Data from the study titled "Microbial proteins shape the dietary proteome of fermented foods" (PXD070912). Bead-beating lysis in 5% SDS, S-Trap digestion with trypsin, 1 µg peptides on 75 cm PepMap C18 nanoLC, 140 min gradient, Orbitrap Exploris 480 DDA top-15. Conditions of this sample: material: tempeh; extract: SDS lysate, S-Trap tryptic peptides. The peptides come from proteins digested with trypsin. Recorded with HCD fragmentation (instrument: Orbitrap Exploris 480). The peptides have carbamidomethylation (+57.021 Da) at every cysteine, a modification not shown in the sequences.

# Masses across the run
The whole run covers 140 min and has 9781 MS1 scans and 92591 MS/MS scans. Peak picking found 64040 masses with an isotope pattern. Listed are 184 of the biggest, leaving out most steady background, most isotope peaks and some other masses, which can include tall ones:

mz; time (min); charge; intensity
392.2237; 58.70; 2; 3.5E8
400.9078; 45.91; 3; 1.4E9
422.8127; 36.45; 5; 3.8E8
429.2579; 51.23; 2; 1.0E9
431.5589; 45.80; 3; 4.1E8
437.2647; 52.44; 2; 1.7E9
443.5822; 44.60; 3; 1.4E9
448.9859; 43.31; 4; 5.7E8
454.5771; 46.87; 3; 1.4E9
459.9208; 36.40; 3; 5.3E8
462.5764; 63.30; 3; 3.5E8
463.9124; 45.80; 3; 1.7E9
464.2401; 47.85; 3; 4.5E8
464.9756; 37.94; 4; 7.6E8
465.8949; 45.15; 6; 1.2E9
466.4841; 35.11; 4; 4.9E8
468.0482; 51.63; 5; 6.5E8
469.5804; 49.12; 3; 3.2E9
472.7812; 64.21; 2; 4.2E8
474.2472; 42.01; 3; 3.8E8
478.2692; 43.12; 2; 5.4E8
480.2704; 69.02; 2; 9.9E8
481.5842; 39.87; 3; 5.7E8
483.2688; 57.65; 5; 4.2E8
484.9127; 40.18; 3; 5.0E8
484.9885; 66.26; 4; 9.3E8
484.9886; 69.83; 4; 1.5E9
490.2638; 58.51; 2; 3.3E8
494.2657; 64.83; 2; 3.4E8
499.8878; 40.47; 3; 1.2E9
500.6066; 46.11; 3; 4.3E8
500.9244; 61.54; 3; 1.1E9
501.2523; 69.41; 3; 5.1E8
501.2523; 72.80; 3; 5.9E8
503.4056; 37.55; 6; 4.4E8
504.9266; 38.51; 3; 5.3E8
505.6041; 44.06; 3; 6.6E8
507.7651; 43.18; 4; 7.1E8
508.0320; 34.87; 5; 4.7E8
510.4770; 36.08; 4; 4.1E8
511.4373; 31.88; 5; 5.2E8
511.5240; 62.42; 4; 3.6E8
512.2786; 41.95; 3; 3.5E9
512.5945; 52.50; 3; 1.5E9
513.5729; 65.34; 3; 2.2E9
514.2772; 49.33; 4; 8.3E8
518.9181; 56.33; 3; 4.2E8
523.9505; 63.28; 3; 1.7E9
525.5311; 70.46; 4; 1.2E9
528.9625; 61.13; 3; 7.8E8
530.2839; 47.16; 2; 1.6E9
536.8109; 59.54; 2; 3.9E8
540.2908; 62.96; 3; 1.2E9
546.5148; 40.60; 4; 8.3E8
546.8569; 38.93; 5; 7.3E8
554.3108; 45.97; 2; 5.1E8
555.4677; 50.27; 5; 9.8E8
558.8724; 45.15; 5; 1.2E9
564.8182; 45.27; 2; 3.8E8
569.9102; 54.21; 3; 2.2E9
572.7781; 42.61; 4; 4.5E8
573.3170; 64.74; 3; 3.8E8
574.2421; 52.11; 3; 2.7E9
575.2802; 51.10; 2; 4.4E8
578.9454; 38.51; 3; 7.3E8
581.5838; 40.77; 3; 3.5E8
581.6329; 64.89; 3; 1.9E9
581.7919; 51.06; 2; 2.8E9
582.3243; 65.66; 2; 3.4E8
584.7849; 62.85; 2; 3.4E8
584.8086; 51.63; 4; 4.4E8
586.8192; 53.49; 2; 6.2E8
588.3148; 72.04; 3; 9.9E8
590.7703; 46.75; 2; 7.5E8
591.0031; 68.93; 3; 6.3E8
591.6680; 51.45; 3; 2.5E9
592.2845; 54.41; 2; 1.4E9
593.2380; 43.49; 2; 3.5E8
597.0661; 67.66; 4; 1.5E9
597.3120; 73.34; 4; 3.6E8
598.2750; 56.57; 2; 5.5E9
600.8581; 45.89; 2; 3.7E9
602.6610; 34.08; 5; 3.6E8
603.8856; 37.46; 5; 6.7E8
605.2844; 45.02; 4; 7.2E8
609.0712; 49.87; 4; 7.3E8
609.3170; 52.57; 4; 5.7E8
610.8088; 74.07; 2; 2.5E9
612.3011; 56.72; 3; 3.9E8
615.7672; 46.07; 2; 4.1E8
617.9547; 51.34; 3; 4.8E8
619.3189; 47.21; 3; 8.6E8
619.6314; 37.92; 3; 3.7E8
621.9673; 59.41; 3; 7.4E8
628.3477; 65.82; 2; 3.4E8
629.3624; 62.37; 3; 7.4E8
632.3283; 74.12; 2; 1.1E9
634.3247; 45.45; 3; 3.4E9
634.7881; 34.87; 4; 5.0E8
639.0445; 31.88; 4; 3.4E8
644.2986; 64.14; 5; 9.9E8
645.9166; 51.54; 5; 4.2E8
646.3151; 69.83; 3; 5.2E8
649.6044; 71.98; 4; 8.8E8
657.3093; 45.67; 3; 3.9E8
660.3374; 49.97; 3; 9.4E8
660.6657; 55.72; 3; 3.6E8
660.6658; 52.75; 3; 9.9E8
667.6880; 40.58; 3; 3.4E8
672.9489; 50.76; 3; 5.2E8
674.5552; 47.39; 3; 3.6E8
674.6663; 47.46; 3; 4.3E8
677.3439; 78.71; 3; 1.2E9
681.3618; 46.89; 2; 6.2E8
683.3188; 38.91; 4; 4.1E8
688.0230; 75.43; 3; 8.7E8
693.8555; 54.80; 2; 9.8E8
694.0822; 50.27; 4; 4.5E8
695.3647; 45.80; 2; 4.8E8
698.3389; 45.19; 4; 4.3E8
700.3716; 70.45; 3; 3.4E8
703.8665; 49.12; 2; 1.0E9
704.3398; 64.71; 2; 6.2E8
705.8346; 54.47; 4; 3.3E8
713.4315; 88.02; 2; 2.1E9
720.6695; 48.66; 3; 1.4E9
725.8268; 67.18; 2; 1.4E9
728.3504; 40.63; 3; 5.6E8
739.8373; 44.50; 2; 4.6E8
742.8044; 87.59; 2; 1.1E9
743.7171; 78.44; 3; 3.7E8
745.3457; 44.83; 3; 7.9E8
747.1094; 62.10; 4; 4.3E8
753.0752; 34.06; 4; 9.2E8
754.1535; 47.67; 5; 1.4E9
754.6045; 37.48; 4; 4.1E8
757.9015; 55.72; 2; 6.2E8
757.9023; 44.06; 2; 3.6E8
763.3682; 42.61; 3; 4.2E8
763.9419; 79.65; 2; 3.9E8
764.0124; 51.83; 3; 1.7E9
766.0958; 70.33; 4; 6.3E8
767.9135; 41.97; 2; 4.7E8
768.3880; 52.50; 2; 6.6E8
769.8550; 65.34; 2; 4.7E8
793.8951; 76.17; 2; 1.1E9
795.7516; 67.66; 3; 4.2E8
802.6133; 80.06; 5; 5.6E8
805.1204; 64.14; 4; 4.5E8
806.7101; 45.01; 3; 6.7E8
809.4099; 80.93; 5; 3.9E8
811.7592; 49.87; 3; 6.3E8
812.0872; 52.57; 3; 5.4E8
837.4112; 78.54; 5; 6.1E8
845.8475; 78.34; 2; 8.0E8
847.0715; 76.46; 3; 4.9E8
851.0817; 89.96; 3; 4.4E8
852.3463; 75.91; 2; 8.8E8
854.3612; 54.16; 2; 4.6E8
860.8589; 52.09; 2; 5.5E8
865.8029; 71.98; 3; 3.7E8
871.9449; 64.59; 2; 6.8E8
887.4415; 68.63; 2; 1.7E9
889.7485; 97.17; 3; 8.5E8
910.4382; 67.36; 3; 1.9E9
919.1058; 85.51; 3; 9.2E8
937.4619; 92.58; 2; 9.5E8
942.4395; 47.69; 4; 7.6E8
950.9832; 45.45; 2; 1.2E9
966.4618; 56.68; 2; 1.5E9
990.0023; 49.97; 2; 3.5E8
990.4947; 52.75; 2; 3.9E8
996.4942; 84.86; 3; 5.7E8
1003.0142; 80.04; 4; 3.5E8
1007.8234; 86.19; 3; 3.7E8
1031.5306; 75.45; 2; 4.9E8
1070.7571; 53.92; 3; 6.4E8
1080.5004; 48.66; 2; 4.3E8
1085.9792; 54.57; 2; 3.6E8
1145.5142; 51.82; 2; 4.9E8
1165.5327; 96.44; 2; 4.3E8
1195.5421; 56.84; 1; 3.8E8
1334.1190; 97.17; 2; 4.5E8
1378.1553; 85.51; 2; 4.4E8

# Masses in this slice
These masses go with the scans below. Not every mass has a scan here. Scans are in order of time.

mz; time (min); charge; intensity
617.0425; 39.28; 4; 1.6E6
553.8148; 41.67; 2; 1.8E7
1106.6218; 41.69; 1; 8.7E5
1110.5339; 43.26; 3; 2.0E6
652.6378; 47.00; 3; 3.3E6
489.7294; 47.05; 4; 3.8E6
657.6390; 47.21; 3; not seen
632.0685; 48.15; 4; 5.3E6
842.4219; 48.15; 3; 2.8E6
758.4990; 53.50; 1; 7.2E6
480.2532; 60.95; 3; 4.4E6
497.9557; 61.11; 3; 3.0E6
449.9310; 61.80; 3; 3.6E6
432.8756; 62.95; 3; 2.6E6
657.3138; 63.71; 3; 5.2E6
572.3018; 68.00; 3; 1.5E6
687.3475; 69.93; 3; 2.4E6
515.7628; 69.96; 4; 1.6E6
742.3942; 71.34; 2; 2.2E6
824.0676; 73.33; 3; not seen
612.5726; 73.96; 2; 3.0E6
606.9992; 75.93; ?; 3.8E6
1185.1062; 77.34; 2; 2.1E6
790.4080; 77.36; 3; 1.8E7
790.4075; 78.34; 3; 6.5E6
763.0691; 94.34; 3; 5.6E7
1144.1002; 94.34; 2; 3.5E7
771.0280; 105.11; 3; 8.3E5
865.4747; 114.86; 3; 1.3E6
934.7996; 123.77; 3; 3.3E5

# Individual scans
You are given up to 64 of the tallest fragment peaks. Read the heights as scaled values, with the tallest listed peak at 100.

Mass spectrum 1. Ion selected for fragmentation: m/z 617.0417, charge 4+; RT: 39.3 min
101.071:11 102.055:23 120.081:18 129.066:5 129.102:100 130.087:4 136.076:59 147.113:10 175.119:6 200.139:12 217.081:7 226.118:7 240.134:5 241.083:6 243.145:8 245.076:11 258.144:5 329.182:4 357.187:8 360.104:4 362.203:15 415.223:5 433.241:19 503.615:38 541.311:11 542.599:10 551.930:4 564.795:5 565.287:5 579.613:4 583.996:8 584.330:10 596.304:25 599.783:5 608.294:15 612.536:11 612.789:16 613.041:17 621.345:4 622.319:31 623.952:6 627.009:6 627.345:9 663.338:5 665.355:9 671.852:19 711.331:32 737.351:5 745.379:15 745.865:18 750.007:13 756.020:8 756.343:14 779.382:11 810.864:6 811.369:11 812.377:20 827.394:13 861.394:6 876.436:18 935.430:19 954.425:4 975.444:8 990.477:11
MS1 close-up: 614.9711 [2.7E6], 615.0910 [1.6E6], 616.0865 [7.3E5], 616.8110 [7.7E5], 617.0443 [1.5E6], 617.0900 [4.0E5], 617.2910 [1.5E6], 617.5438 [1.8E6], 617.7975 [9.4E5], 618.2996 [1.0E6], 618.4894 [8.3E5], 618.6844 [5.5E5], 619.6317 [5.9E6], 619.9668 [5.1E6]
Peptide matches:
* AKETKDATMEKAGEYTDYASQK, almost certain, 99%
Fragment assignments: 147.113 y1 +K | 362.203 y3 +SQ | 433.241 y4 +A | 596.304 y5 +Y | 711.331 y6 +D | 812.377 y7 +T | 975.444 y8 +Y | 810.864 y14 2+ | 861.394 y15 2+ +T | 954.425 y17 2+ +DA | 200.139 b2 +AK | 329.182 b3 +E | 745.865 b14 2+ | 827.394 b15 2+ +Y | 551.930 b15 3+ | 935.430 b17 2+ +TD | 623.952 b17 3+ | 129.102 y1-H2O | 130.087 y1-NH3 | 258.144 y2-NH3 | 737.351 b14-NH3 2+ | 612.536 precursor-H2O 4+ | 612.789 precursor-NH3 4+ | 129.066 internal AG | 217.081 internal TD | 101.071 immonium Q | 102.055 immonium E | 136.076 immonium Y | 613.041 precursor-NH3 4+ isotope | 811.369 y14 2+ isotope

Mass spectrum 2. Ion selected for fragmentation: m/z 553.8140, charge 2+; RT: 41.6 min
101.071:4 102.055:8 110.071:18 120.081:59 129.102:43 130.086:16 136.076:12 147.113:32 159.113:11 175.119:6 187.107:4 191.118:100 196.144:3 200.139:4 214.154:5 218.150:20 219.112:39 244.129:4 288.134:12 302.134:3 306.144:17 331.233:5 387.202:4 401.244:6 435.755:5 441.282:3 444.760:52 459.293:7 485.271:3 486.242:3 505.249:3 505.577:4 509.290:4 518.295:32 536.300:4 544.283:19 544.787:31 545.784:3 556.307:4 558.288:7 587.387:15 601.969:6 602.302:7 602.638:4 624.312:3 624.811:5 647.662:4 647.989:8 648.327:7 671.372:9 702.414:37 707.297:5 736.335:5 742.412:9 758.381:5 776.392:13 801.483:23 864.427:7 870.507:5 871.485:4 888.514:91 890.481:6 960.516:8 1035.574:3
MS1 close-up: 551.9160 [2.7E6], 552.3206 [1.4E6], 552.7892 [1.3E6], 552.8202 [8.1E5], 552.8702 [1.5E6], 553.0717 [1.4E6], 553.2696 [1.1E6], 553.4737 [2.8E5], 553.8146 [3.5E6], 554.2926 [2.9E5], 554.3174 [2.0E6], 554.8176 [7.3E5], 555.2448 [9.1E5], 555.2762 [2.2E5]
Peptide matches:
* AFSVDKQIAK, almost certain, 99%
Fragment assignments: 147.113 y1 +K | 218.150 y2 +A | 331.233 y3 +I | 459.293 y4 +Q | 587.387 y5 +K | 702.414 y6 +D | 801.483 y7 +V | 401.244 y7 2+ | 888.514 y8 +S | 444.760 y8 2+ | 1035.574 y9 +F | 518.295 y9 2+ | 219.112 b2 +AF | 306.144 b3 +S | 776.392 b7 | 960.516 b9 +IA | 129.102 y1-H2O | 130.086 y1-NH3 | 200.139 y2-H2O | 441.282 y4-H2O | 870.507 y8-H2O | 871.485 y8-NH3 | 435.755 y8-H2O 2+ | 509.290 y9-H2O 2+ | 288.134 b3-H2O | 387.202 b4-H2O | 758.381 b7-H2O | 191.118 a2 | 159.113 internal SV-CO | 187.107 internal SV | 244.129 internal DK | 302.134 internal SVD | 485.271 internal DKQI | 101.071 immonium Q | 120.081 immonium F

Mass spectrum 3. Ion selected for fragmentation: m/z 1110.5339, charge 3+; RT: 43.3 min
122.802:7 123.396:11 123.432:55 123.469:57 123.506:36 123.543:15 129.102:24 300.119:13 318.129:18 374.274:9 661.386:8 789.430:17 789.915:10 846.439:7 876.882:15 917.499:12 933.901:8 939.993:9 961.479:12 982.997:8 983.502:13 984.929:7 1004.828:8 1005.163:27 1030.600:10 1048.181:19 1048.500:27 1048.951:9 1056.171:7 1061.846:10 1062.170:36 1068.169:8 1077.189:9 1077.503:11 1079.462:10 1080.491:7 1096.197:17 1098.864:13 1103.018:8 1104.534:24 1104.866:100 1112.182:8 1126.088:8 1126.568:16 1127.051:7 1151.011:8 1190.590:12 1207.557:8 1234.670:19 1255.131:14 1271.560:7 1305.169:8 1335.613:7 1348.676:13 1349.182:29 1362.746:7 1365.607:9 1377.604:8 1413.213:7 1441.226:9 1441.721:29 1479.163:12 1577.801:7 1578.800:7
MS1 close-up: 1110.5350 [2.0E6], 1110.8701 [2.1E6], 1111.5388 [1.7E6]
Peptide matches:
* TSEMGQSTKESAQSGKDNTQGFLQQTGEKVK, almost certain, 99%
Fragment assignments: 374.274 y3 +KVK | 661.386 y6 +TGE | 917.499 y8 +QQ | 1030.600 y9 +L | 1234.670 y11 +GF | 1362.746 y12 +Q | 1577.801 y14 +NT | 789.430 y14 2+ | 982.997 y18 2+ | 1126.088 y21 2+ +SAQ | 1190.590 y22 2+ +E | 1305.169 y24 2+ +TK | 1348.676 y25 2+ +S | 1441.226 y27 2+ +GQ | 1004.828 y28 3+ +M | 318.129 b3 +TSE | 1079.462 b10 | 1365.607 b13 +SAQ | 876.882 b17 2+ | 933.901 b18 2+ +N | 129.102 y1-H2O | 300.119 b3-H2O | 1104.534 precursor-H2O 3+ | 1104.866 precursor-NH3 3+ | 983.502 y18 2+ isotope | 1005.163 y28 3+ isotope | 1349.182 y25 2+ isotope | 1441.721 y27 2+ isotope | 1578.800 y14 isotope

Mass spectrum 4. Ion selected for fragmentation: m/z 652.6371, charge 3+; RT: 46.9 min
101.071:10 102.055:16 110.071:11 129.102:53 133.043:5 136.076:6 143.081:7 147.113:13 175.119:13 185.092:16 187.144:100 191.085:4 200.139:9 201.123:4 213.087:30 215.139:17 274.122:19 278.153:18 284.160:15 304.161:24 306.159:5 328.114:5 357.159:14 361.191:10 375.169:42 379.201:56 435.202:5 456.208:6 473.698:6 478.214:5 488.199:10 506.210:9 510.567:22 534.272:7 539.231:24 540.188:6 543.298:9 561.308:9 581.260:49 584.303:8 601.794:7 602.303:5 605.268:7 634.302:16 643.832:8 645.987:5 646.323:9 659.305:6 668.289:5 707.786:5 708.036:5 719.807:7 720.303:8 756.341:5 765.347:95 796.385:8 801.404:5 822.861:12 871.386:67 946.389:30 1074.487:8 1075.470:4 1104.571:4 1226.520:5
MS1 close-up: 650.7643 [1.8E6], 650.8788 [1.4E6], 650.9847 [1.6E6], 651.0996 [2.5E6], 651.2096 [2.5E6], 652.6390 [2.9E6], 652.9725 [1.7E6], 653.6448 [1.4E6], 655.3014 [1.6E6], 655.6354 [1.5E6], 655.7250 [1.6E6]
Peptide matches:
* TIPDPDDKKPEDWDER, almost certain, 99%
Fragment assignments: 175.119 y1 +R | 304.161 y2 +E | 605.268 y4 +WD | 946.389 y7 +PED | 473.698 y7 2+ | 1074.487 y8 +K | 601.794 y9 2+ +K | 659.305 y10 2+ +D | 765.347 y12 2+ +PD | 822.861 y13 2+ +D | 871.386 y14 2+ +P | 581.260 y14 3+ | 215.139 b2 +TI | 756.341 y12-H2O 2+ | 187.144 a2 | 328.114 internal DPD | 456.208 internal PDDK | 584.303 internal PDDKK | 668.289 internal PDPDDK | 102.055 immonium E

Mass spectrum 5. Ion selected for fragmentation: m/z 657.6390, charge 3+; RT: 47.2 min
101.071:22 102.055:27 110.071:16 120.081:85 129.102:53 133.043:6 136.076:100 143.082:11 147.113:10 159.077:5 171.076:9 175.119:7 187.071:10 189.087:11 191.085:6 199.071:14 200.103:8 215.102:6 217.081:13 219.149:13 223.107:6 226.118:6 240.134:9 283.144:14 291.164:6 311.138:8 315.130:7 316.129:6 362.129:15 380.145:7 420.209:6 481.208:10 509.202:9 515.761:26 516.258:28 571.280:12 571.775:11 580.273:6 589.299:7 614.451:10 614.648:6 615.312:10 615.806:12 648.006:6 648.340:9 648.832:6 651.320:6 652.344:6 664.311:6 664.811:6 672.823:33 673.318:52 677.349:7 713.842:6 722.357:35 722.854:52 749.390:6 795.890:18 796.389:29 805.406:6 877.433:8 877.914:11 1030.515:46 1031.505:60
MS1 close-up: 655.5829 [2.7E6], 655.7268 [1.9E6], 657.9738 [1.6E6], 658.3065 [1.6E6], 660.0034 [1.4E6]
Peptide matches:
* ESYFVDAQ(+0.98)PQQKEEGSK, about even, 40%
* ESYFVDAQPQQKEEGSK isolated at M+1, less likely, 35%
* ESYFVDAQPQ(+0.98)QKEEGSK, less likely, 15%
Fragment assignments for the leading candidate: 147.113 y1 +K | 291.164 y3 +GS | 420.209 y4 +E | 677.349 y6 +KE | 805.406 y7 +Q | 1030.515 y9 +PQ | 515.761 y9 2+ | 580.273 y10 2+ +Q(+0.98) | 615.806 y11 2+ +A | 673.318 y12 2+ +D | 722.854 y13 2+ +V | 796.389 y14 2+ +F | 877.914 y15 2+ +Y | 217.081 b2 +ES | 380.145 b3 +Y | 129.102 y1-H2O | 571.280 y10-H2O 2+ | 571.775 y10-NH3 2+ | 664.311 y12-H2O 2+ | 664.811 y12-NH3 2+ | 713.842 y13-H2O 2+ | 199.071 b2-H2O | 362.129 b3-H2O | 509.202 b4-H2O | 102.055 a1 | 189.087 a2 | 159.077 internal DA-CO | 187.071 internal DA | 215.102 internal VD | 226.118 internal PQ | 283.144 internal YF-CO | 311.138 internal YF | 101.071 immonium Q | 120.081 immonium F | 136.076 immonium Y | 516.258 y9 2+ isotope

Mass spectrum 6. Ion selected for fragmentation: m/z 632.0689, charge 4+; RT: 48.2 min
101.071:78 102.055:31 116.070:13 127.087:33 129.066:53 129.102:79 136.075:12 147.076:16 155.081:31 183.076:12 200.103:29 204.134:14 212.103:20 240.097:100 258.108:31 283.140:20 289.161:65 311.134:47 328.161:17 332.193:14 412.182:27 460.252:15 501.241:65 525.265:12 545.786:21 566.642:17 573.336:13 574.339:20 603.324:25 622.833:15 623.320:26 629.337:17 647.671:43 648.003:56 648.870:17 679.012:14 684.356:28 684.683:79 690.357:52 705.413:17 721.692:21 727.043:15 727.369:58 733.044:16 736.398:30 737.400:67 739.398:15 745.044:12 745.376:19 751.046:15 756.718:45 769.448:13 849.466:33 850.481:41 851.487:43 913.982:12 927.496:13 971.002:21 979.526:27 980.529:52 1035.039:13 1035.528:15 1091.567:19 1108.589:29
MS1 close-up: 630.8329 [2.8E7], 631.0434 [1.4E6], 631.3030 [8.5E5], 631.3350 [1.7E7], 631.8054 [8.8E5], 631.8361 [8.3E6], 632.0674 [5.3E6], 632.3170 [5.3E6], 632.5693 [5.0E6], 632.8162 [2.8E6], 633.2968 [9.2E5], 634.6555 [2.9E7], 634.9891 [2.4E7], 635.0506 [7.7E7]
Peptide matches:
* EQAQQNECQIQKLNALKPDNR, almost certain, 99%
Fragment assignments: 289.161 y2 +NR | 501.241 y4 +PD | 629.337 y5 +K | 927.496 y8 +NAL | 648.870 y11 2+ +QKL | 705.413 y12 2+ +I | 769.448 y13 2+ +Q | 849.466 y14 2+ +C | 566.642 y14 3+ | 913.982 y15 2+ +E | 971.002 y16 2+ +N | 647.671 y16 3+ | 1035.039 y17 2+ +Q | 690.357 y17 3+ | 733.044 y18 3+ +Q | 756.718 y19 3+ +A | 258.108 b2 +EQ | 240.097 b2-H2O | 311.134 b3-H2O | 102.055 a1 | 328.161 internal QAQ | 101.071 immonium Q | 648.003 y16 3+ isotope

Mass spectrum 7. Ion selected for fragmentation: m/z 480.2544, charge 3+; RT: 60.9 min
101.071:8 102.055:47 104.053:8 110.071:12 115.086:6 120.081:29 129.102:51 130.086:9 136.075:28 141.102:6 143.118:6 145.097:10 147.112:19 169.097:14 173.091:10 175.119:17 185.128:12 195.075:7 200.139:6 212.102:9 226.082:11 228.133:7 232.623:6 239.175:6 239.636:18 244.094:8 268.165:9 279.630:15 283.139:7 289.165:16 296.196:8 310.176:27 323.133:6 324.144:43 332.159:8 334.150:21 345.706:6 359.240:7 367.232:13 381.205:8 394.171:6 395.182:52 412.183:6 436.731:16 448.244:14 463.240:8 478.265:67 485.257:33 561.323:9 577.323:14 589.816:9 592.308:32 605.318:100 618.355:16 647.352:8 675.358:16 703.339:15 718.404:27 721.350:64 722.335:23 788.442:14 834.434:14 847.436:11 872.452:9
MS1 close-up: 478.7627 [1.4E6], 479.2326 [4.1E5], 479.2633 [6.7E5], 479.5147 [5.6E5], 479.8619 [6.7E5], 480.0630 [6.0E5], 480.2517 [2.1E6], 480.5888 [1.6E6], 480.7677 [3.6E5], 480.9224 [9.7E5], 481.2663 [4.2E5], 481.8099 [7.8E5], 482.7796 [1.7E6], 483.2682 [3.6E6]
Peptide matches:
* WHAPLIENPAYK, almost certain, 99%
Fragment assignments: 147.112 y1 +K | 310.176 y2 +Y | 478.265 y4 +PA | 239.636 y4 2+ | 592.308 y5 +N | 721.350 y6 +E | 834.434 y7 +I | 324.144 b2 +WH | 395.182 b3 +A | 605.318 b5 +PL | 718.404 b6 +I | 847.436 b7 +E | 129.102 y1-H2O | 130.086 y1-NH3 | 703.339 y6-H2O | 577.323 a5 | 141.102 internal AP-CO | 169.097 internal AP | 212.102 internal NP | 226.082 internal EN-H2O | 244.094 internal EN | 283.139 internal NPA | 332.159 internal PAY | 412.183 internal ENPA | 102.055 immonium E | 110.071 immonium H | 136.075 immonium Y

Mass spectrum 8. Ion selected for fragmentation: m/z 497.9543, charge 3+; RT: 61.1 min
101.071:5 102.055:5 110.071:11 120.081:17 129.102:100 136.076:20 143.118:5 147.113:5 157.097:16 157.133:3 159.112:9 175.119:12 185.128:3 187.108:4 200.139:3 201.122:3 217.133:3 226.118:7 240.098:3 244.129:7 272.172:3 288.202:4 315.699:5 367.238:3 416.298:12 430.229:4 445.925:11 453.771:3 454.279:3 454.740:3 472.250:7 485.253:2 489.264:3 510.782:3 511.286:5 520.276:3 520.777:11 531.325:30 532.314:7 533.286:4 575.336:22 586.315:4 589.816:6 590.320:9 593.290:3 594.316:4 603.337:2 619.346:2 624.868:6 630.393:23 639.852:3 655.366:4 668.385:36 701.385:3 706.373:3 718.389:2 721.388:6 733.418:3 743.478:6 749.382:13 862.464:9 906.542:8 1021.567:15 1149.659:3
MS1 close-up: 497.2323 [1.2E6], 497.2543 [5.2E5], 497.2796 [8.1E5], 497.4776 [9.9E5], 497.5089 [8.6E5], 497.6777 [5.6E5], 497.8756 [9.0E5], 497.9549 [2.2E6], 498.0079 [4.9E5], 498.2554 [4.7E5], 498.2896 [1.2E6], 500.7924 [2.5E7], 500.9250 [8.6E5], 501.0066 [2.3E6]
Peptide matches:
* GVSVKDYLVDKLR, almost certain, 99%
Fragment assignments: 175.119 y1 +R | 288.202 y2 +L | 416.298 y3 +K | 531.325 y4 +D | 630.393 y5 +V | 315.699 y5 2+ | 743.478 y6 +L | 906.542 y7 +Y | 453.771 y7 2+ | 1021.567 y8 +D | 511.286 y8 2+ | 1149.659 y9 +K | 575.336 y9 2+ | 624.868 y10 2+ +V | 668.385 y11 2+ +S | 445.925 y11 3+ | 157.097 b2 +GV | 244.129 b3 +S | 586.315 b6 +VKD | 749.382 b7 +Y | 862.464 b8 +L | 200.139 y3-NH3 2+ | 226.118 b3-H2O | 594.316 b11-NH3 2+ | 129.102 a2 | 721.388 a7 | 159.112 internal VS-CO | 187.108 internal VS | 430.229 internal SVKD | 520.276 internal KDYL | 136.076 immonium Y

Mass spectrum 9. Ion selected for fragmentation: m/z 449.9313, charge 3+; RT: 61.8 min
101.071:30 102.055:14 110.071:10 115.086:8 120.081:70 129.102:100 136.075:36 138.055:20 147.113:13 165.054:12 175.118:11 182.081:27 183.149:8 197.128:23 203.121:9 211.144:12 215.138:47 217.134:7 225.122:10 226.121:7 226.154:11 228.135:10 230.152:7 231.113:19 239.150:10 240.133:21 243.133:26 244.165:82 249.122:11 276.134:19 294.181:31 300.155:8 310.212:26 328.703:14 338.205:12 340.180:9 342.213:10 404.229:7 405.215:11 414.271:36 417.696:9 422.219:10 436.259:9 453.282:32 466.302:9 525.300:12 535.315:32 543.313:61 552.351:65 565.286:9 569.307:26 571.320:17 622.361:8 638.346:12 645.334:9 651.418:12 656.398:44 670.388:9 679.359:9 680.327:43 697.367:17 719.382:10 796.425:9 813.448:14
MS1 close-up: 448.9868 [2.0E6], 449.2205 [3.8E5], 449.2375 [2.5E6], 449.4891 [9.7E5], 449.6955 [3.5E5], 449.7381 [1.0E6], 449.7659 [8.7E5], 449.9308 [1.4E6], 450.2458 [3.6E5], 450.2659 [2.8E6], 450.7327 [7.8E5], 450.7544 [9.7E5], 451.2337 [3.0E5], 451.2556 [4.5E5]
Peptide matches:
* NKPLVVQFQKF, almost certain, 99%
Fragment assignments: 294.181 y2 +KF | 569.307 y4 +FQ | 697.367 y5 +Q | 453.282 b4 | 552.351 b5 +V | 651.418 b6 +V | 404.229 y3-H2O | 405.215 y3-NH3 | 226.121 b2-NH3 | 436.259 b4-NH3 | 310.212 internal PLV | 101.071 immonium Q | 120.081 immonium F

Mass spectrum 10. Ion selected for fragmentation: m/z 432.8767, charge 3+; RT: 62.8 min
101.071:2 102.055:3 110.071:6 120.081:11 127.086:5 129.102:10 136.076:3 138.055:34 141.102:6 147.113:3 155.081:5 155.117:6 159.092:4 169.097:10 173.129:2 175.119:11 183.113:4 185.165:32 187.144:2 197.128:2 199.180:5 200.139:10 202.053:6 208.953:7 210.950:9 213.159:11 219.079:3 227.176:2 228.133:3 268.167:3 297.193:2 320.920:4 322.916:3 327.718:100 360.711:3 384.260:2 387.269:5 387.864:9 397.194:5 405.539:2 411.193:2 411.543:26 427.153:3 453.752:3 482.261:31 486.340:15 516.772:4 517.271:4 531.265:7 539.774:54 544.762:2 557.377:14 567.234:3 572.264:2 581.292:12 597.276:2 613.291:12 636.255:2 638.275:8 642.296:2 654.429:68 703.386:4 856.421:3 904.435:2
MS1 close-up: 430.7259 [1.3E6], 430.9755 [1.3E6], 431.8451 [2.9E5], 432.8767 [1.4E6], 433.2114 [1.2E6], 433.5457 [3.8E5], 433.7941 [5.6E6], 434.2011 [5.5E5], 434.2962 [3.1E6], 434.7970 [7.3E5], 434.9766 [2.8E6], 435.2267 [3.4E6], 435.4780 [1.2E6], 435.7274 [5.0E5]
Peptide matches:
* AM(+15.99)DGWFRLER, almost certain, 99%
Fragment assignments: 175.119 y1 +R | 360.711 y5 2+ | 453.752 y6 2+ +W | 482.261 y7 2+ +G | 539.774 y8 2+ +D | 613.291 y9 2+ +M(+15.99) | 219.079 b2 +AM(+15.99) | 703.386 y5-NH3 | 531.265 y8-NH3 2+ | 581.292 y9-CH4SO 2+ | 155.081 b2-CH4SO | 411.543 precursor-CH4SO 3+ | 102.055 immonium E | 120.081 immonium F | 159.092 immonium W

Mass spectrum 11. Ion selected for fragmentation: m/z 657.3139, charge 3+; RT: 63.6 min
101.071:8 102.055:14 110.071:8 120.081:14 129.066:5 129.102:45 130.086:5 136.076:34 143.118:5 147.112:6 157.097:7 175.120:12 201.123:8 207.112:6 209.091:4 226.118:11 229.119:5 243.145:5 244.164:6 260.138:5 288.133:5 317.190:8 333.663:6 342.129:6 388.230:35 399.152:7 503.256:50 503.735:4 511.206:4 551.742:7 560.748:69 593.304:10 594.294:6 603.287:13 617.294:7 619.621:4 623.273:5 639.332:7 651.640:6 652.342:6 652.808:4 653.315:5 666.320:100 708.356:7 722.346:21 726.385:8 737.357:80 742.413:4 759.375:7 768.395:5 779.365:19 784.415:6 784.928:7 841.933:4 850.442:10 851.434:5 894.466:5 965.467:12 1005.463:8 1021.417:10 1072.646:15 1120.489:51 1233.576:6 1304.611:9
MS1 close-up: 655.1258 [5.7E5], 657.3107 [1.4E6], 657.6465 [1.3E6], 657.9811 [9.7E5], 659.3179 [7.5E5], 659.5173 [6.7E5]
Peptide matches:
* VGEGHLEGPEDLAYDAAAR, almost certain, 99%
Fragment assignments: 175.120 y1 +R | 317.190 y3 +AA | 388.230 y4 +A | 503.256 y5 +D | 666.320 y6 +Y | 333.663 y6 2+ | 737.357 y7 +A | 850.442 y8 +L | 965.467 y9 +D | 157.097 b2 +VG | 593.304 b6 | 722.346 b7 +E | 779.365 b8 +G | 1005.463 b10 +PE | 1120.489 b11 +D | 560.748 b11 2+ | 1233.576 b12 +L | 617.294 b12 2+ | 1304.611 b13 +A | 652.808 b13 2+ | 551.742 b11-H2O 2+ | 129.102 a2 | 651.640 precursor-NH3 3+ | 201.123 internal DL-CO | 229.119 internal DL | 342.129 internal PED | 399.152 internal GPED | 102.055 immonium E | 110.071 immonium H | 136.076 immonium Y | 653.315 b13 2+ isotope

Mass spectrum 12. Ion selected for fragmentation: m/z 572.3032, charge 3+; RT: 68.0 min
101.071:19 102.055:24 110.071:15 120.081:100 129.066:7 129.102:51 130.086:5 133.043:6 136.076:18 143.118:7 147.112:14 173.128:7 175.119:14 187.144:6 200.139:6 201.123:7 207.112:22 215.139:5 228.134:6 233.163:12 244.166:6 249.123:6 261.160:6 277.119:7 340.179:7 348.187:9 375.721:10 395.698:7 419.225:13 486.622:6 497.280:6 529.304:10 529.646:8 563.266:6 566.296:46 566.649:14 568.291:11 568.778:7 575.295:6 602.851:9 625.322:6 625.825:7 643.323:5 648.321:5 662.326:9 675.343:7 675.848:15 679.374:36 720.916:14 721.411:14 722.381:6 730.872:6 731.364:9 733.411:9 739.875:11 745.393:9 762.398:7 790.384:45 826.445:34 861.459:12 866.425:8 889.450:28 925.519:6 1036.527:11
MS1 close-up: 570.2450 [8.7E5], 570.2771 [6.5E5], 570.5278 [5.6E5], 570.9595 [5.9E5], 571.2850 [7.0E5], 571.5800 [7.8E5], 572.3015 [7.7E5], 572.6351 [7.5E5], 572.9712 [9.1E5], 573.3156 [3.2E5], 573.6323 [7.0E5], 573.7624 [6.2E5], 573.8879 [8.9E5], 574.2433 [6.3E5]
Peptide matches:
* FVRGDSQVFLFANSK, almost certain, 99%
Fragment assignments: 147.112 y1 +K | 348.187 y3 +NS | 419.225 y4 +A | 566.296 y5 +F | 679.374 y6 +L | 826.445 y7 +F | 925.519 y8 +V | 575.295 b5 | 662.326 b6 +S | 790.384 b7 +Q | 395.698 b7 2+ | 889.450 b8 +V | 1036.527 b9 +F | 129.102 y1-H2O | 130.086 y1-NH3 | 648.321 y12-NH3 2+ | 675.343 b12-H2O 2+ | 675.848 b12-NH3 2+ | 861.459 a8 | 200.139 internal QV-CO | 228.134 internal QV | 233.163 internal FL-CO | 261.160 internal FL | 101.071 immonium Q | 120.081 immonium F

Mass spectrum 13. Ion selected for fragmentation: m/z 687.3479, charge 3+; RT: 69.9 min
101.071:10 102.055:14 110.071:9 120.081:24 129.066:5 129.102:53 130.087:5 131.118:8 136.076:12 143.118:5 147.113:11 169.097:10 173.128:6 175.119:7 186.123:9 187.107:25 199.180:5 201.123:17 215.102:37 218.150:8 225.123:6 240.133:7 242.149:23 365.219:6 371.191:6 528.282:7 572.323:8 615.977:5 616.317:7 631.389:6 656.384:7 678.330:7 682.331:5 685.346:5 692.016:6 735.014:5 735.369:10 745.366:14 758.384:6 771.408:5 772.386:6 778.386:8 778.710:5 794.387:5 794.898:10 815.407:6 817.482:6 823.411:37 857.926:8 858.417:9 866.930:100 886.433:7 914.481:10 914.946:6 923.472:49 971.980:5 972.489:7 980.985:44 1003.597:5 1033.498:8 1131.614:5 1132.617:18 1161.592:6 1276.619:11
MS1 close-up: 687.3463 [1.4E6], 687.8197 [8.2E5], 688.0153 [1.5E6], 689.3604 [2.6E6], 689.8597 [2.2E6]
Peptide matches:
* VDISGVNVDKFDDKYFAK, almost certain, 99%
Fragment assignments: 147.113 y1 +K | 218.150 y2 +A | 365.219 y3 +F | 528.282 y4 +Y | 771.408 y6 +DK | 886.433 y7 +D | 1033.498 y8 +F | 1161.592 y9 +K | 1276.619 y10 +D | 745.366 y12 2+ +NV | 794.898 y13 2+ +V | 823.411 y14 2+ +G | 866.930 y15 2+ +S | 923.472 y16 2+ +I | 980.985 y17 2+ +D | 215.102 b2 +VD | 685.346 b7 | 129.102 y1-H2O | 130.087 y1-NH3 | 201.123 y2-NH3 | 857.926 y15-H2O 2+ | 858.417 y15-NH3 2+ | 971.980 y17-H2O 2+ | 187.107 a2 | 120.081 immonium F | 136.076 immonium Y | 972.489 y17-H2O 2+ isotope

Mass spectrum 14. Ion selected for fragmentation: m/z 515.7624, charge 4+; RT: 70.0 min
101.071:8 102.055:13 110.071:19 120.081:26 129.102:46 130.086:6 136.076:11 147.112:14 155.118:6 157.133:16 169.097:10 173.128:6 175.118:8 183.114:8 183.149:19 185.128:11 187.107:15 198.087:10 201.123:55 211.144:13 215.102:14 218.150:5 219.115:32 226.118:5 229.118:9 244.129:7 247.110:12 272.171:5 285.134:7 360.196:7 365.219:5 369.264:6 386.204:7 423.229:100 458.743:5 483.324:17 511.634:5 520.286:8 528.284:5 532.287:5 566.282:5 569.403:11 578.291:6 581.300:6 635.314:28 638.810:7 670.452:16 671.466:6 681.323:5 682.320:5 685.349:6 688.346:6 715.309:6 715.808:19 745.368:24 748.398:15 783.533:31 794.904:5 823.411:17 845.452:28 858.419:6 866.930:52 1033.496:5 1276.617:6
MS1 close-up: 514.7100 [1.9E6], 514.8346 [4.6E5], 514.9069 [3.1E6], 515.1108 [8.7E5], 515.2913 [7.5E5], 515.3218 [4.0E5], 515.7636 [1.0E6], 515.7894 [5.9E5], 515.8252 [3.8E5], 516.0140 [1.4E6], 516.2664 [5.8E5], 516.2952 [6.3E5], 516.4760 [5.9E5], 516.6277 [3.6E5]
The same neutral mass as scan 13, at another charge and at about the same time. Recurring here: scan 13's y3, y4, y8, y10, y12 2+, y13 2+, y14 2+ and y15 2+.
Peptide matches:
* VDISGVNVDKFDDKYFAK, almost certain, 99%
Fragment assignments: 147.112 y1 +K | 218.150 y2 +A | 365.219 y3 +F | 183.114 y3 2+ | 528.284 y4 +Y | 386.204 y6 2+ +DK | 1033.496 y8 +FD | 581.300 y9 2+ +K | 1276.617 y10 +D | 638.810 y10 2+ | 688.346 y11 2+ +V | 745.368 y12 2+ +N | 794.904 y13 2+ +V | 823.411 y14 2+ +G | 866.930 y15 2+ +S | 578.291 y15 3+ | 215.102 b2 +VD | 685.349 b7 | 129.102 y1-H2O | 130.086 y1-NH3 | 201.123 y2-NH3 | 858.419 y15-NH3 2+ | 187.107 a2 | 226.118 internal SGV-H2O | 244.129 internal SGV | 120.081 immonium F | 136.076 immonium Y

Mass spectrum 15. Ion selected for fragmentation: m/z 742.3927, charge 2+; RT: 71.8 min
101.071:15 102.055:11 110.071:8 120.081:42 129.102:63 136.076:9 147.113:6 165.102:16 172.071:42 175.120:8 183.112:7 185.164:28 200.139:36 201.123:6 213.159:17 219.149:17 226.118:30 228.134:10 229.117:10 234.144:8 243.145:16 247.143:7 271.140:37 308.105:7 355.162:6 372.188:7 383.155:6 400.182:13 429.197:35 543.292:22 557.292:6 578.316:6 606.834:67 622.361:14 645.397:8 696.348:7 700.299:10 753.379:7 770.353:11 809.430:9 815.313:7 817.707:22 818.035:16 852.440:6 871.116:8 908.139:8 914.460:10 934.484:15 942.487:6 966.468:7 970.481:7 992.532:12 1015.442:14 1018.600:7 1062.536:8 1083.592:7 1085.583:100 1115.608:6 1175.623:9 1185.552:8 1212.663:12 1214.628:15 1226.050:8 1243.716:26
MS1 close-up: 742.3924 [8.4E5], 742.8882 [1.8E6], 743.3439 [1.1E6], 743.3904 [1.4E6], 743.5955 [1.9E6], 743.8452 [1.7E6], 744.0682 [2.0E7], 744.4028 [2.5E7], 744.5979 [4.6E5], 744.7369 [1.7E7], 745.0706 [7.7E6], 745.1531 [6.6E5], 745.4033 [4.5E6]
Peptide matches:
* GNVQPDEVLQAVSK, highly likely, 90%
Fragment assignments: 147.113 y1 +K | 234.144 y2 +S | 645.397 y6 | 1085.583 y10 | 543.292 y10 2+ | 172.071 b2 +GN | 271.140 b3 +V | 129.102 y1-H2O | 243.145 a3 | 101.071 immonium Q | 102.055 immonium E

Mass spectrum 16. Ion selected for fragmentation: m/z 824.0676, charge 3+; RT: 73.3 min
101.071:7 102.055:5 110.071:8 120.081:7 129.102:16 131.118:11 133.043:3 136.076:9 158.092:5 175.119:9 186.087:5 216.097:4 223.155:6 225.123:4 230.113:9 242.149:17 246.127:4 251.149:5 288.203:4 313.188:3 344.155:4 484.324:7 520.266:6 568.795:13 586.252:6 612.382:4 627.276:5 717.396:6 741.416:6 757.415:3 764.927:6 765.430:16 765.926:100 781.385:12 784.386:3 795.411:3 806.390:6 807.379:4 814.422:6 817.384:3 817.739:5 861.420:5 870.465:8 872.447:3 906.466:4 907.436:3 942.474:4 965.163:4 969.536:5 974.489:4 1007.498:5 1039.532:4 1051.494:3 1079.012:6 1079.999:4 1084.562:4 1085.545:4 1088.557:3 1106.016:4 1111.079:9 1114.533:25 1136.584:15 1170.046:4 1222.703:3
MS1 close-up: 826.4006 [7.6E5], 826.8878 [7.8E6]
Peptide matches:
* LQAGSLSFHDEAEDVEEQPLVR isolated at M+1, highly likely, 90%
Fragment assignments: 175.119 y1 +R | 484.324 y4 +PLV | 612.382 y5 +Q | 870.465 y7 +EE | 969.536 y8 +V | 1084.562 y9 +D | 1079.012 y19 2+ | 1114.533 y20 2+ +A | 242.149 b2 +LQ | 313.188 b3 +A | 158.092 y1-NH3 | 1106.016 y20-NH3 2+ | 1170.046 y21-NH3 2+ | 225.123 b2-NH3 | 216.097 internal AGS | 344.155 internal QAGS | 101.071 immonium Q | 102.055 immonium E | 110.071 immonium H | 120.081 immonium F

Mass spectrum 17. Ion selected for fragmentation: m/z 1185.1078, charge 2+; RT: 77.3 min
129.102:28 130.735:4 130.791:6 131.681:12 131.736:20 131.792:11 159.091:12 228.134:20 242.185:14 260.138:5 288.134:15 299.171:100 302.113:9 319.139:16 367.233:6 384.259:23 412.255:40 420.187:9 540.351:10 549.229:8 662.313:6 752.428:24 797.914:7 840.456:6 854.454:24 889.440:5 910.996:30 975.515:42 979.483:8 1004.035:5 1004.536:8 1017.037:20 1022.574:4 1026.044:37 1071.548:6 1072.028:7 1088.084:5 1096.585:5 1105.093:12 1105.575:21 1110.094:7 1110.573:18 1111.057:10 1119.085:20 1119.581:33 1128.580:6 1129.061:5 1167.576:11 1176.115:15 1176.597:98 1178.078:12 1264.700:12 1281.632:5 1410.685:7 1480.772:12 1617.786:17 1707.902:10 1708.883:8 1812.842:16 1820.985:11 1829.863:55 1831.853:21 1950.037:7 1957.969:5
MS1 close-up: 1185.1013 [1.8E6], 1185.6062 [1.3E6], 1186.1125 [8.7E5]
Peptide matches:
* LNALKPDNRIESEGGLIETWN, almost certain, 99%
Fragment assignments: 319.139 y2 +WN | 420.187 y3 +T | 549.229 y4 +E | 662.313 y5 +I | 889.440 y8 +GGL | 1617.786 y14 | 1829.863 y16 +PD | 1957.969 y17 +K | 979.483 y17 2+ | 1071.548 y19 2+ +AL | 228.134 b2 +LN | 299.171 b3 +A | 412.255 b4 +L | 540.351 b5 +K | 752.428 b7 +PD | 1022.574 b9 +NR | 1264.700 b11 +IE | 1480.772 b13 +SE | 797.914 b15 2+ +GG | 1707.902 b16 +L | 854.454 b16 2+ | 1820.985 b17 +I | 910.996 b17 2+ | 1950.037 b18 +E | 975.515 b18 2+ | 1026.044 b19 2+ +T | 1119.085 b20 2+ +W | 302.113 y2-NH3 | 1812.842 y16-NH3 | 1017.037 b19-H2O 2+ | 1110.573 b20-NH3 2+ | 384.259 a4 | 1176.597 precursor-NH3 2+ | 242.185 internal LK | 260.138 internal TW-CO | 288.134 internal TW | 159.091 immonium W | 1119.581 b20 2+ isotope

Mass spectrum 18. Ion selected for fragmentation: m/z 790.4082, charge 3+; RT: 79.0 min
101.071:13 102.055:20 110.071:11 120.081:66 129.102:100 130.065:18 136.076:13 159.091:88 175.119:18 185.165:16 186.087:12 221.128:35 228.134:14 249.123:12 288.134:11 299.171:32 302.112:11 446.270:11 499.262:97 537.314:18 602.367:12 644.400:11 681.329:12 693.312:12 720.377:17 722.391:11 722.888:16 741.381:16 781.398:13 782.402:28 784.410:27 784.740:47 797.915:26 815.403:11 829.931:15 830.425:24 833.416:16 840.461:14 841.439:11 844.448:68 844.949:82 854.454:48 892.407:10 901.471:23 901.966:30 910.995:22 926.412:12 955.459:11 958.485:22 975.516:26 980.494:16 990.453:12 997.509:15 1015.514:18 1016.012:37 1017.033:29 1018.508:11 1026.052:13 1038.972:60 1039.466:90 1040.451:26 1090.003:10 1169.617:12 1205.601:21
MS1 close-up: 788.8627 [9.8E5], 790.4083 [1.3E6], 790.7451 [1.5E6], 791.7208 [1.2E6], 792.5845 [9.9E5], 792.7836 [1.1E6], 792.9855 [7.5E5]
Same neutral mass as scan 17, at another charge, but 2 min later. The peaks in common include that scan's b2, b3, b15 2+, b16 2+, b17 2+ and b18 2+.
Peptide matches:
* LNALKPDNRIESEGGLIETWN, highly likely, 90%
Fragment assignments: 228.134 b2 +LN | 299.171 b3 +A | 797.915 b15 2+ | 854.454 b16 2+ +L | 910.995 b17 2+ +I | 975.516 b18 2+ +E | 302.112 y2-NH3 | 1017.033 b19-H2O 2+ | 784.410 precursor-H2O 3+ | 499.262 internal DNRI | 102.055 immonium E | 159.091 immonium W | 784.740 precursor-H2O 3+ isotope

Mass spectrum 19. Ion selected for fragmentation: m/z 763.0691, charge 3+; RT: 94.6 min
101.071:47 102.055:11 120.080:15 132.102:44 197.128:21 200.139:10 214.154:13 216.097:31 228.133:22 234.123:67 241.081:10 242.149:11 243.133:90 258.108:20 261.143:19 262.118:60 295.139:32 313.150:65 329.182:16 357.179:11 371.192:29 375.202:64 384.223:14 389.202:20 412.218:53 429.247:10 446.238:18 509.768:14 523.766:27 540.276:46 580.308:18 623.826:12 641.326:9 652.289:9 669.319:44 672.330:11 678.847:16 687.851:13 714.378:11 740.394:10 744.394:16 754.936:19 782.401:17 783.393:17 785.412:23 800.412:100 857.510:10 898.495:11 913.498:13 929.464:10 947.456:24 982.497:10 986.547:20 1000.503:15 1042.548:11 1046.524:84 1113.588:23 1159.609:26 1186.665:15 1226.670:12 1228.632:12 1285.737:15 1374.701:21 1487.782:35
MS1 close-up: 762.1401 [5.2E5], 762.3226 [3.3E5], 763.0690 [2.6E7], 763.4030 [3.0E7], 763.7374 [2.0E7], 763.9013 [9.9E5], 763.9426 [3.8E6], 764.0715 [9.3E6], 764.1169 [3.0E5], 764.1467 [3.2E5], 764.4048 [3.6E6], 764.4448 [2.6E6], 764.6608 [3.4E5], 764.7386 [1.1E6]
Peptide matches:
* NFLAGSKDNVISQIPSQVQEL, almost certain, 99%
Fragment assignments: 132.102 y1 +L | 261.143 y2 +E | 389.202 y3 +Q | 800.412 y7 | 913.498 y8 +I | 262.118 b2 +NF | 375.202 b3 +L | 446.238 b4 +A | 947.456 b9 | 1046.524 b10 +V | 523.766 b10 2+ | 1159.609 b11 +I | 580.308 b11 2+ | 623.826 b12 2+ +S | 1374.701 b13 +Q | 687.851 b13 2+ | 1487.782 b14 +I | 744.394 b14 2+ | 243.133 y2-H2O | 371.192 y3-H2O | 782.401 y7-H2O | 783.393 y7-NH3 | 1228.632 b12-H2O | 678.847 b13-H2O 2+ | 234.123 a2 | 200.139 internal QV-CO | 214.154 internal QI-CO | 216.097 internal SQ | 228.133 internal QV | 242.149 internal QI | 258.108 internal QE | 295.139 internal PSQ-H2O | 313.150 internal PSQ | 329.182 internal ISQ | 412.218 internal PSQV | 540.276 internal PSQVQ | 669.319 internal PSQVQE | 101.071 immonium Q | 102.055 immonium E | 120.080 immonium F

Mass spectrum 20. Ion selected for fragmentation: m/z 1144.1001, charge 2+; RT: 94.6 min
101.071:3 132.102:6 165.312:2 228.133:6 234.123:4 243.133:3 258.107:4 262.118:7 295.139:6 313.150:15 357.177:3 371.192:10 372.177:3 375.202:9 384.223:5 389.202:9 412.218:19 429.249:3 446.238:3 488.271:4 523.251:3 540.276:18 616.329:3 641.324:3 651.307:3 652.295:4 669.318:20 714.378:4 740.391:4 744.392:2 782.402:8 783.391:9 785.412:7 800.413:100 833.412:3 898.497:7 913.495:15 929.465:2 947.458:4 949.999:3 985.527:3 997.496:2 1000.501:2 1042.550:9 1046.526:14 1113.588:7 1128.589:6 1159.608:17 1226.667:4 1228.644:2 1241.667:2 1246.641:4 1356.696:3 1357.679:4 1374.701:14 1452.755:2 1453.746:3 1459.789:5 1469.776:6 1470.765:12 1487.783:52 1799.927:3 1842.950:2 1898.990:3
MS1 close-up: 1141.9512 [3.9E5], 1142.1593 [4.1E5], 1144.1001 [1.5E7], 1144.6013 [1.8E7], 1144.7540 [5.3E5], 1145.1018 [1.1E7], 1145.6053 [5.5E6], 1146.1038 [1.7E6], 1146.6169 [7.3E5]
The same neutral mass as scan 19, at another charge and at about the same time. The peaks in common include that scan's b11, b13, b14, b14 2+, y1, y3, y7 and y8.
Peptide matches:
* NFLAGSKDNVISQIPSQVQEL, almost certain, 99%
Fragment assignments: 132.102 y1 +L | 389.202 y3 +QE | 488.271 y4 +V | 616.329 y5 +Q | 800.413 y7 +PS | 913.495 y8 +I | 1128.589 y10 +SQ | 1241.667 y11 +I | 262.118 b2 +NF | 375.202 b3 +L | 446.238 b4 +A | 833.412 b8 | 947.458 b9 +N | 1046.526 b10 +V | 1159.608 b11 +I | 1246.641 b12 +S | 1374.701 b13 +Q | 1487.783 b14 +I | 744.392 b14 2+ | 1799.927 b17 +PSQ | 1898.990 b18 +V | 949.999 b18 2+ | 243.133 y2-H2O | 371.192 y3-H2O | 372.177 y3-NH3 | 782.402 y7-H2O | 783.391 y7-NH3 | 1356.696 b13-H2O | 1357.679 b13-NH3 | 1469.776 b14-H2O | 1470.765 b14-NH3 | 234.123 a2 | 1459.789 a14 | 228.133 internal QV | 258.107 internal QE | 295.139 internal PSQ-H2O | 313.150 internal PSQ | 357.177 internal VQE | 412.218 internal PSQV | 540.276 internal PSQVQ | 669.318 internal PSQVQE | 101.071 immonium Q

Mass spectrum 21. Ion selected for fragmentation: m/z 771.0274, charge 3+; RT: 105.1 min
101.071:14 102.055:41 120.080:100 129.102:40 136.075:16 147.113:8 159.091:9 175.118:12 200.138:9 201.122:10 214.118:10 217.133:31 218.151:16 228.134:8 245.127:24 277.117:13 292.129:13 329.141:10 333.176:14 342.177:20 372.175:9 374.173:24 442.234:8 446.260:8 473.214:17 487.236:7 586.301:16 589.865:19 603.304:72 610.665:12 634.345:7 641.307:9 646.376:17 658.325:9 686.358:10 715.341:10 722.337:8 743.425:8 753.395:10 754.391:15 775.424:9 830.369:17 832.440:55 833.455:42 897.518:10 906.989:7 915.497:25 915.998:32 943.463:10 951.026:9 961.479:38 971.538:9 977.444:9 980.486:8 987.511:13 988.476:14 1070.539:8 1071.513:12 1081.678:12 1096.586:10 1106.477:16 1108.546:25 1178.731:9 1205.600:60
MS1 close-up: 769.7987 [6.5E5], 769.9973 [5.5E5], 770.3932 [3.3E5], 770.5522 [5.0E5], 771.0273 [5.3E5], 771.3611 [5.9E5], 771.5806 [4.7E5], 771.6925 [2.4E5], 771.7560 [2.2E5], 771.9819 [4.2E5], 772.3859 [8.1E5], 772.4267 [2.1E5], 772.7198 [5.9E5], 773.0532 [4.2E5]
Peptide matches:
* VNQMIEDFEPFEGESLLDAK, almost certain, 99%
Fragment assignments: 147.113 y1 +K | 218.151 y2 +A | 333.176 y3 +D | 446.260 y4 +L | 646.376 y6 +SL | 775.424 y7 +E | 832.440 y8 +G | 961.479 y9 +E | 1108.546 y10 +F | 1205.600 y11 +P | 603.304 y11 2+ | 214.118 b2 +VN | 342.177 b3 +Q | 473.214 b4 +M | 586.301 b5 +I | 715.341 b6 +E | 830.369 b7 +D | 977.444 b8 +F | 1106.477 b9 +E | 129.102 y1-H2O | 200.138 y2-H2O | 201.122 y2-NH3 | 943.463 y9-H2O | 217.133 internal PF-CO | 245.127 internal PF | 277.117 internal FE | 374.173 internal MIE | 487.236 internal NQMI | 101.071 immonium Q | 102.055 immonium E | 120.080 immonium F

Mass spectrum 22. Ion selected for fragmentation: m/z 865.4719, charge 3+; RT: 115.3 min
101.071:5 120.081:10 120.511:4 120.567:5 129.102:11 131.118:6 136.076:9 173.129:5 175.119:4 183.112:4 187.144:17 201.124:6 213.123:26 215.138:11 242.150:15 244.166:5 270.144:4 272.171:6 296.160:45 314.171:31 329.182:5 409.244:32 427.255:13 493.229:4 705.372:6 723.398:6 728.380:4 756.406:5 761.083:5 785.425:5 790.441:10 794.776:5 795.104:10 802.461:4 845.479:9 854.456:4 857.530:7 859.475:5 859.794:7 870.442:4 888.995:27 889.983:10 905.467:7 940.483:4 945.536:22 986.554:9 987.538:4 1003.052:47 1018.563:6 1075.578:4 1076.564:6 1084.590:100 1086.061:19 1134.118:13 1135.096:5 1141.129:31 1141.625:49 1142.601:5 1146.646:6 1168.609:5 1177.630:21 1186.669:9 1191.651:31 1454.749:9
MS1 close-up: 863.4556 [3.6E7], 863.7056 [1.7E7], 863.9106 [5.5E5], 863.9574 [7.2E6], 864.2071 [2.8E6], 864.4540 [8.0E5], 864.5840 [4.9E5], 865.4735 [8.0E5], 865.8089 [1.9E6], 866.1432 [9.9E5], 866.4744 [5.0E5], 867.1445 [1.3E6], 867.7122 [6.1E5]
Peptide matches:
* (+42.01)-AVTLYDLSSASGLKKLDEYLLPR, almost certain, 99%
Fragment assignments: 175.119 y1 +R | 272.171 y2 +P | 790.441 y6 | 1018.563 y8 +LD | 1146.646 y9 +K | 888.995 y16 2+ | 945.536 y17 2+ +L | 1003.052 y18 2+ +D | 1084.590 y19 2+ +Y | 1141.129 y20 2+ +L | 761.083 y20 3+ | 1191.651 y21 2+ +T | 213.123 b2 +(+42.01)-AV | 314.171 b3 +T | 427.255 b4 +L | 905.467 b8 | 845.479 b16 2+ | 1075.578 y19-H2O 2+ | 296.160 b3-H2O | 409.244 b4-H2O | 859.475 precursor-H2O 3+ | 859.794 precursor-NH3 3+ | 173.129 internal VT-CO | 183.112 internal VT-H2O | 187.144 internal TL-CO | 201.124 internal VT | 215.138 internal TL | 329.182 internal ASGL | 493.229 internal TLYD | 136.076 immonium Y | 1141.625 y20 2+ isotope

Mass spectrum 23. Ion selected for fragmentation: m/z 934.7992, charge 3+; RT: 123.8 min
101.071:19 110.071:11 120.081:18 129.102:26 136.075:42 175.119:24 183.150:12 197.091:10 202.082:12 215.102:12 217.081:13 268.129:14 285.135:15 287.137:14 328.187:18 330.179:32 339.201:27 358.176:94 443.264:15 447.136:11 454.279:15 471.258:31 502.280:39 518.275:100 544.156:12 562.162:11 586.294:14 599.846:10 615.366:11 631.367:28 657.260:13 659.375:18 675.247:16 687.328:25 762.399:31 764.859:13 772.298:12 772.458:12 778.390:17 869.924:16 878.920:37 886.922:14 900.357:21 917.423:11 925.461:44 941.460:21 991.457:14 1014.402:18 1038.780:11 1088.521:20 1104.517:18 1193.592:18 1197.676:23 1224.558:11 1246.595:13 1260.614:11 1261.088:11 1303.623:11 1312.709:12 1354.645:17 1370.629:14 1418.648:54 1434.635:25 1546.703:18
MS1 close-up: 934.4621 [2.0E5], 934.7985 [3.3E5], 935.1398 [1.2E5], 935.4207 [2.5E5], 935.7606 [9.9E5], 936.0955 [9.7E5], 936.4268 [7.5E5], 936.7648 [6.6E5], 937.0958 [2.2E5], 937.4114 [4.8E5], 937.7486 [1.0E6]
Peptide matches: no peptide assigned

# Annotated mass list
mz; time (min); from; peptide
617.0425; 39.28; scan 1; AKETKDATMEKAGEYTDYASQK
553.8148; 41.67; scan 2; AFSVDKQIAK
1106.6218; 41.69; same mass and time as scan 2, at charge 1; AFSVDKQIAK
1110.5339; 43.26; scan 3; TSEMGQSTKESAQSGKDNTQGFLQQTGEKVK
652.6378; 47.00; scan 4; TIPDPDDKKPEDWDER
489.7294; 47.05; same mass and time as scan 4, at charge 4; TIPDPDDKKPEDWDER
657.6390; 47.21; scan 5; ESYFVDAQ(+0.98)PQQKEEGSK (modification uncertain)
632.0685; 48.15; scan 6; EQAQQNECQIQKLNALKPDNR
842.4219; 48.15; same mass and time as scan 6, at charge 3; EQAQQNECQIQKLNALKPDNR
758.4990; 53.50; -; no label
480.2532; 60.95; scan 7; WHAPLIENPAYK
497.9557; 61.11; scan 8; GVSVKDYLVDKLR
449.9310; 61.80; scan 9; NKPLVVQFQKF
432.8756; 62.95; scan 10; AM(+15.99)DGWFRLER
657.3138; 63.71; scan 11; VGEGHLEGPEDLAYDAAAR
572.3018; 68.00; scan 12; FVRGDSQVFLFANSK
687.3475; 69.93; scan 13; VDISGVNVDKFDDKYFAK
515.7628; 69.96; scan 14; VDISGVNVDKFDDKYFAK
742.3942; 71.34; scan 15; GNVQPDEVLQAVSK
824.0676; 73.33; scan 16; LQAGSLSFHDEAEDVEEQPLVR isolated at M+1
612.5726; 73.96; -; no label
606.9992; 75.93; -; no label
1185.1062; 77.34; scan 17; LNALKPDNRIESEGGLIETWN
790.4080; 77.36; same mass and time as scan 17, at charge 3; LNALKPDNRIESEGGLIETWN
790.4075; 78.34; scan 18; LNALKPDNRIESEGGLIETWN
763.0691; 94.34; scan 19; NFLAGSKDNVISQIPSQVQEL
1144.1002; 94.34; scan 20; NFLAGSKDNVISQIPSQVQEL
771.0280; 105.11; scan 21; VNQMIEDFEPFEGESLLDAK
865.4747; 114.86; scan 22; (+42.01)-AVTLYDLSSASGLKKLDEYLLPR
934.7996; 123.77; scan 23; no label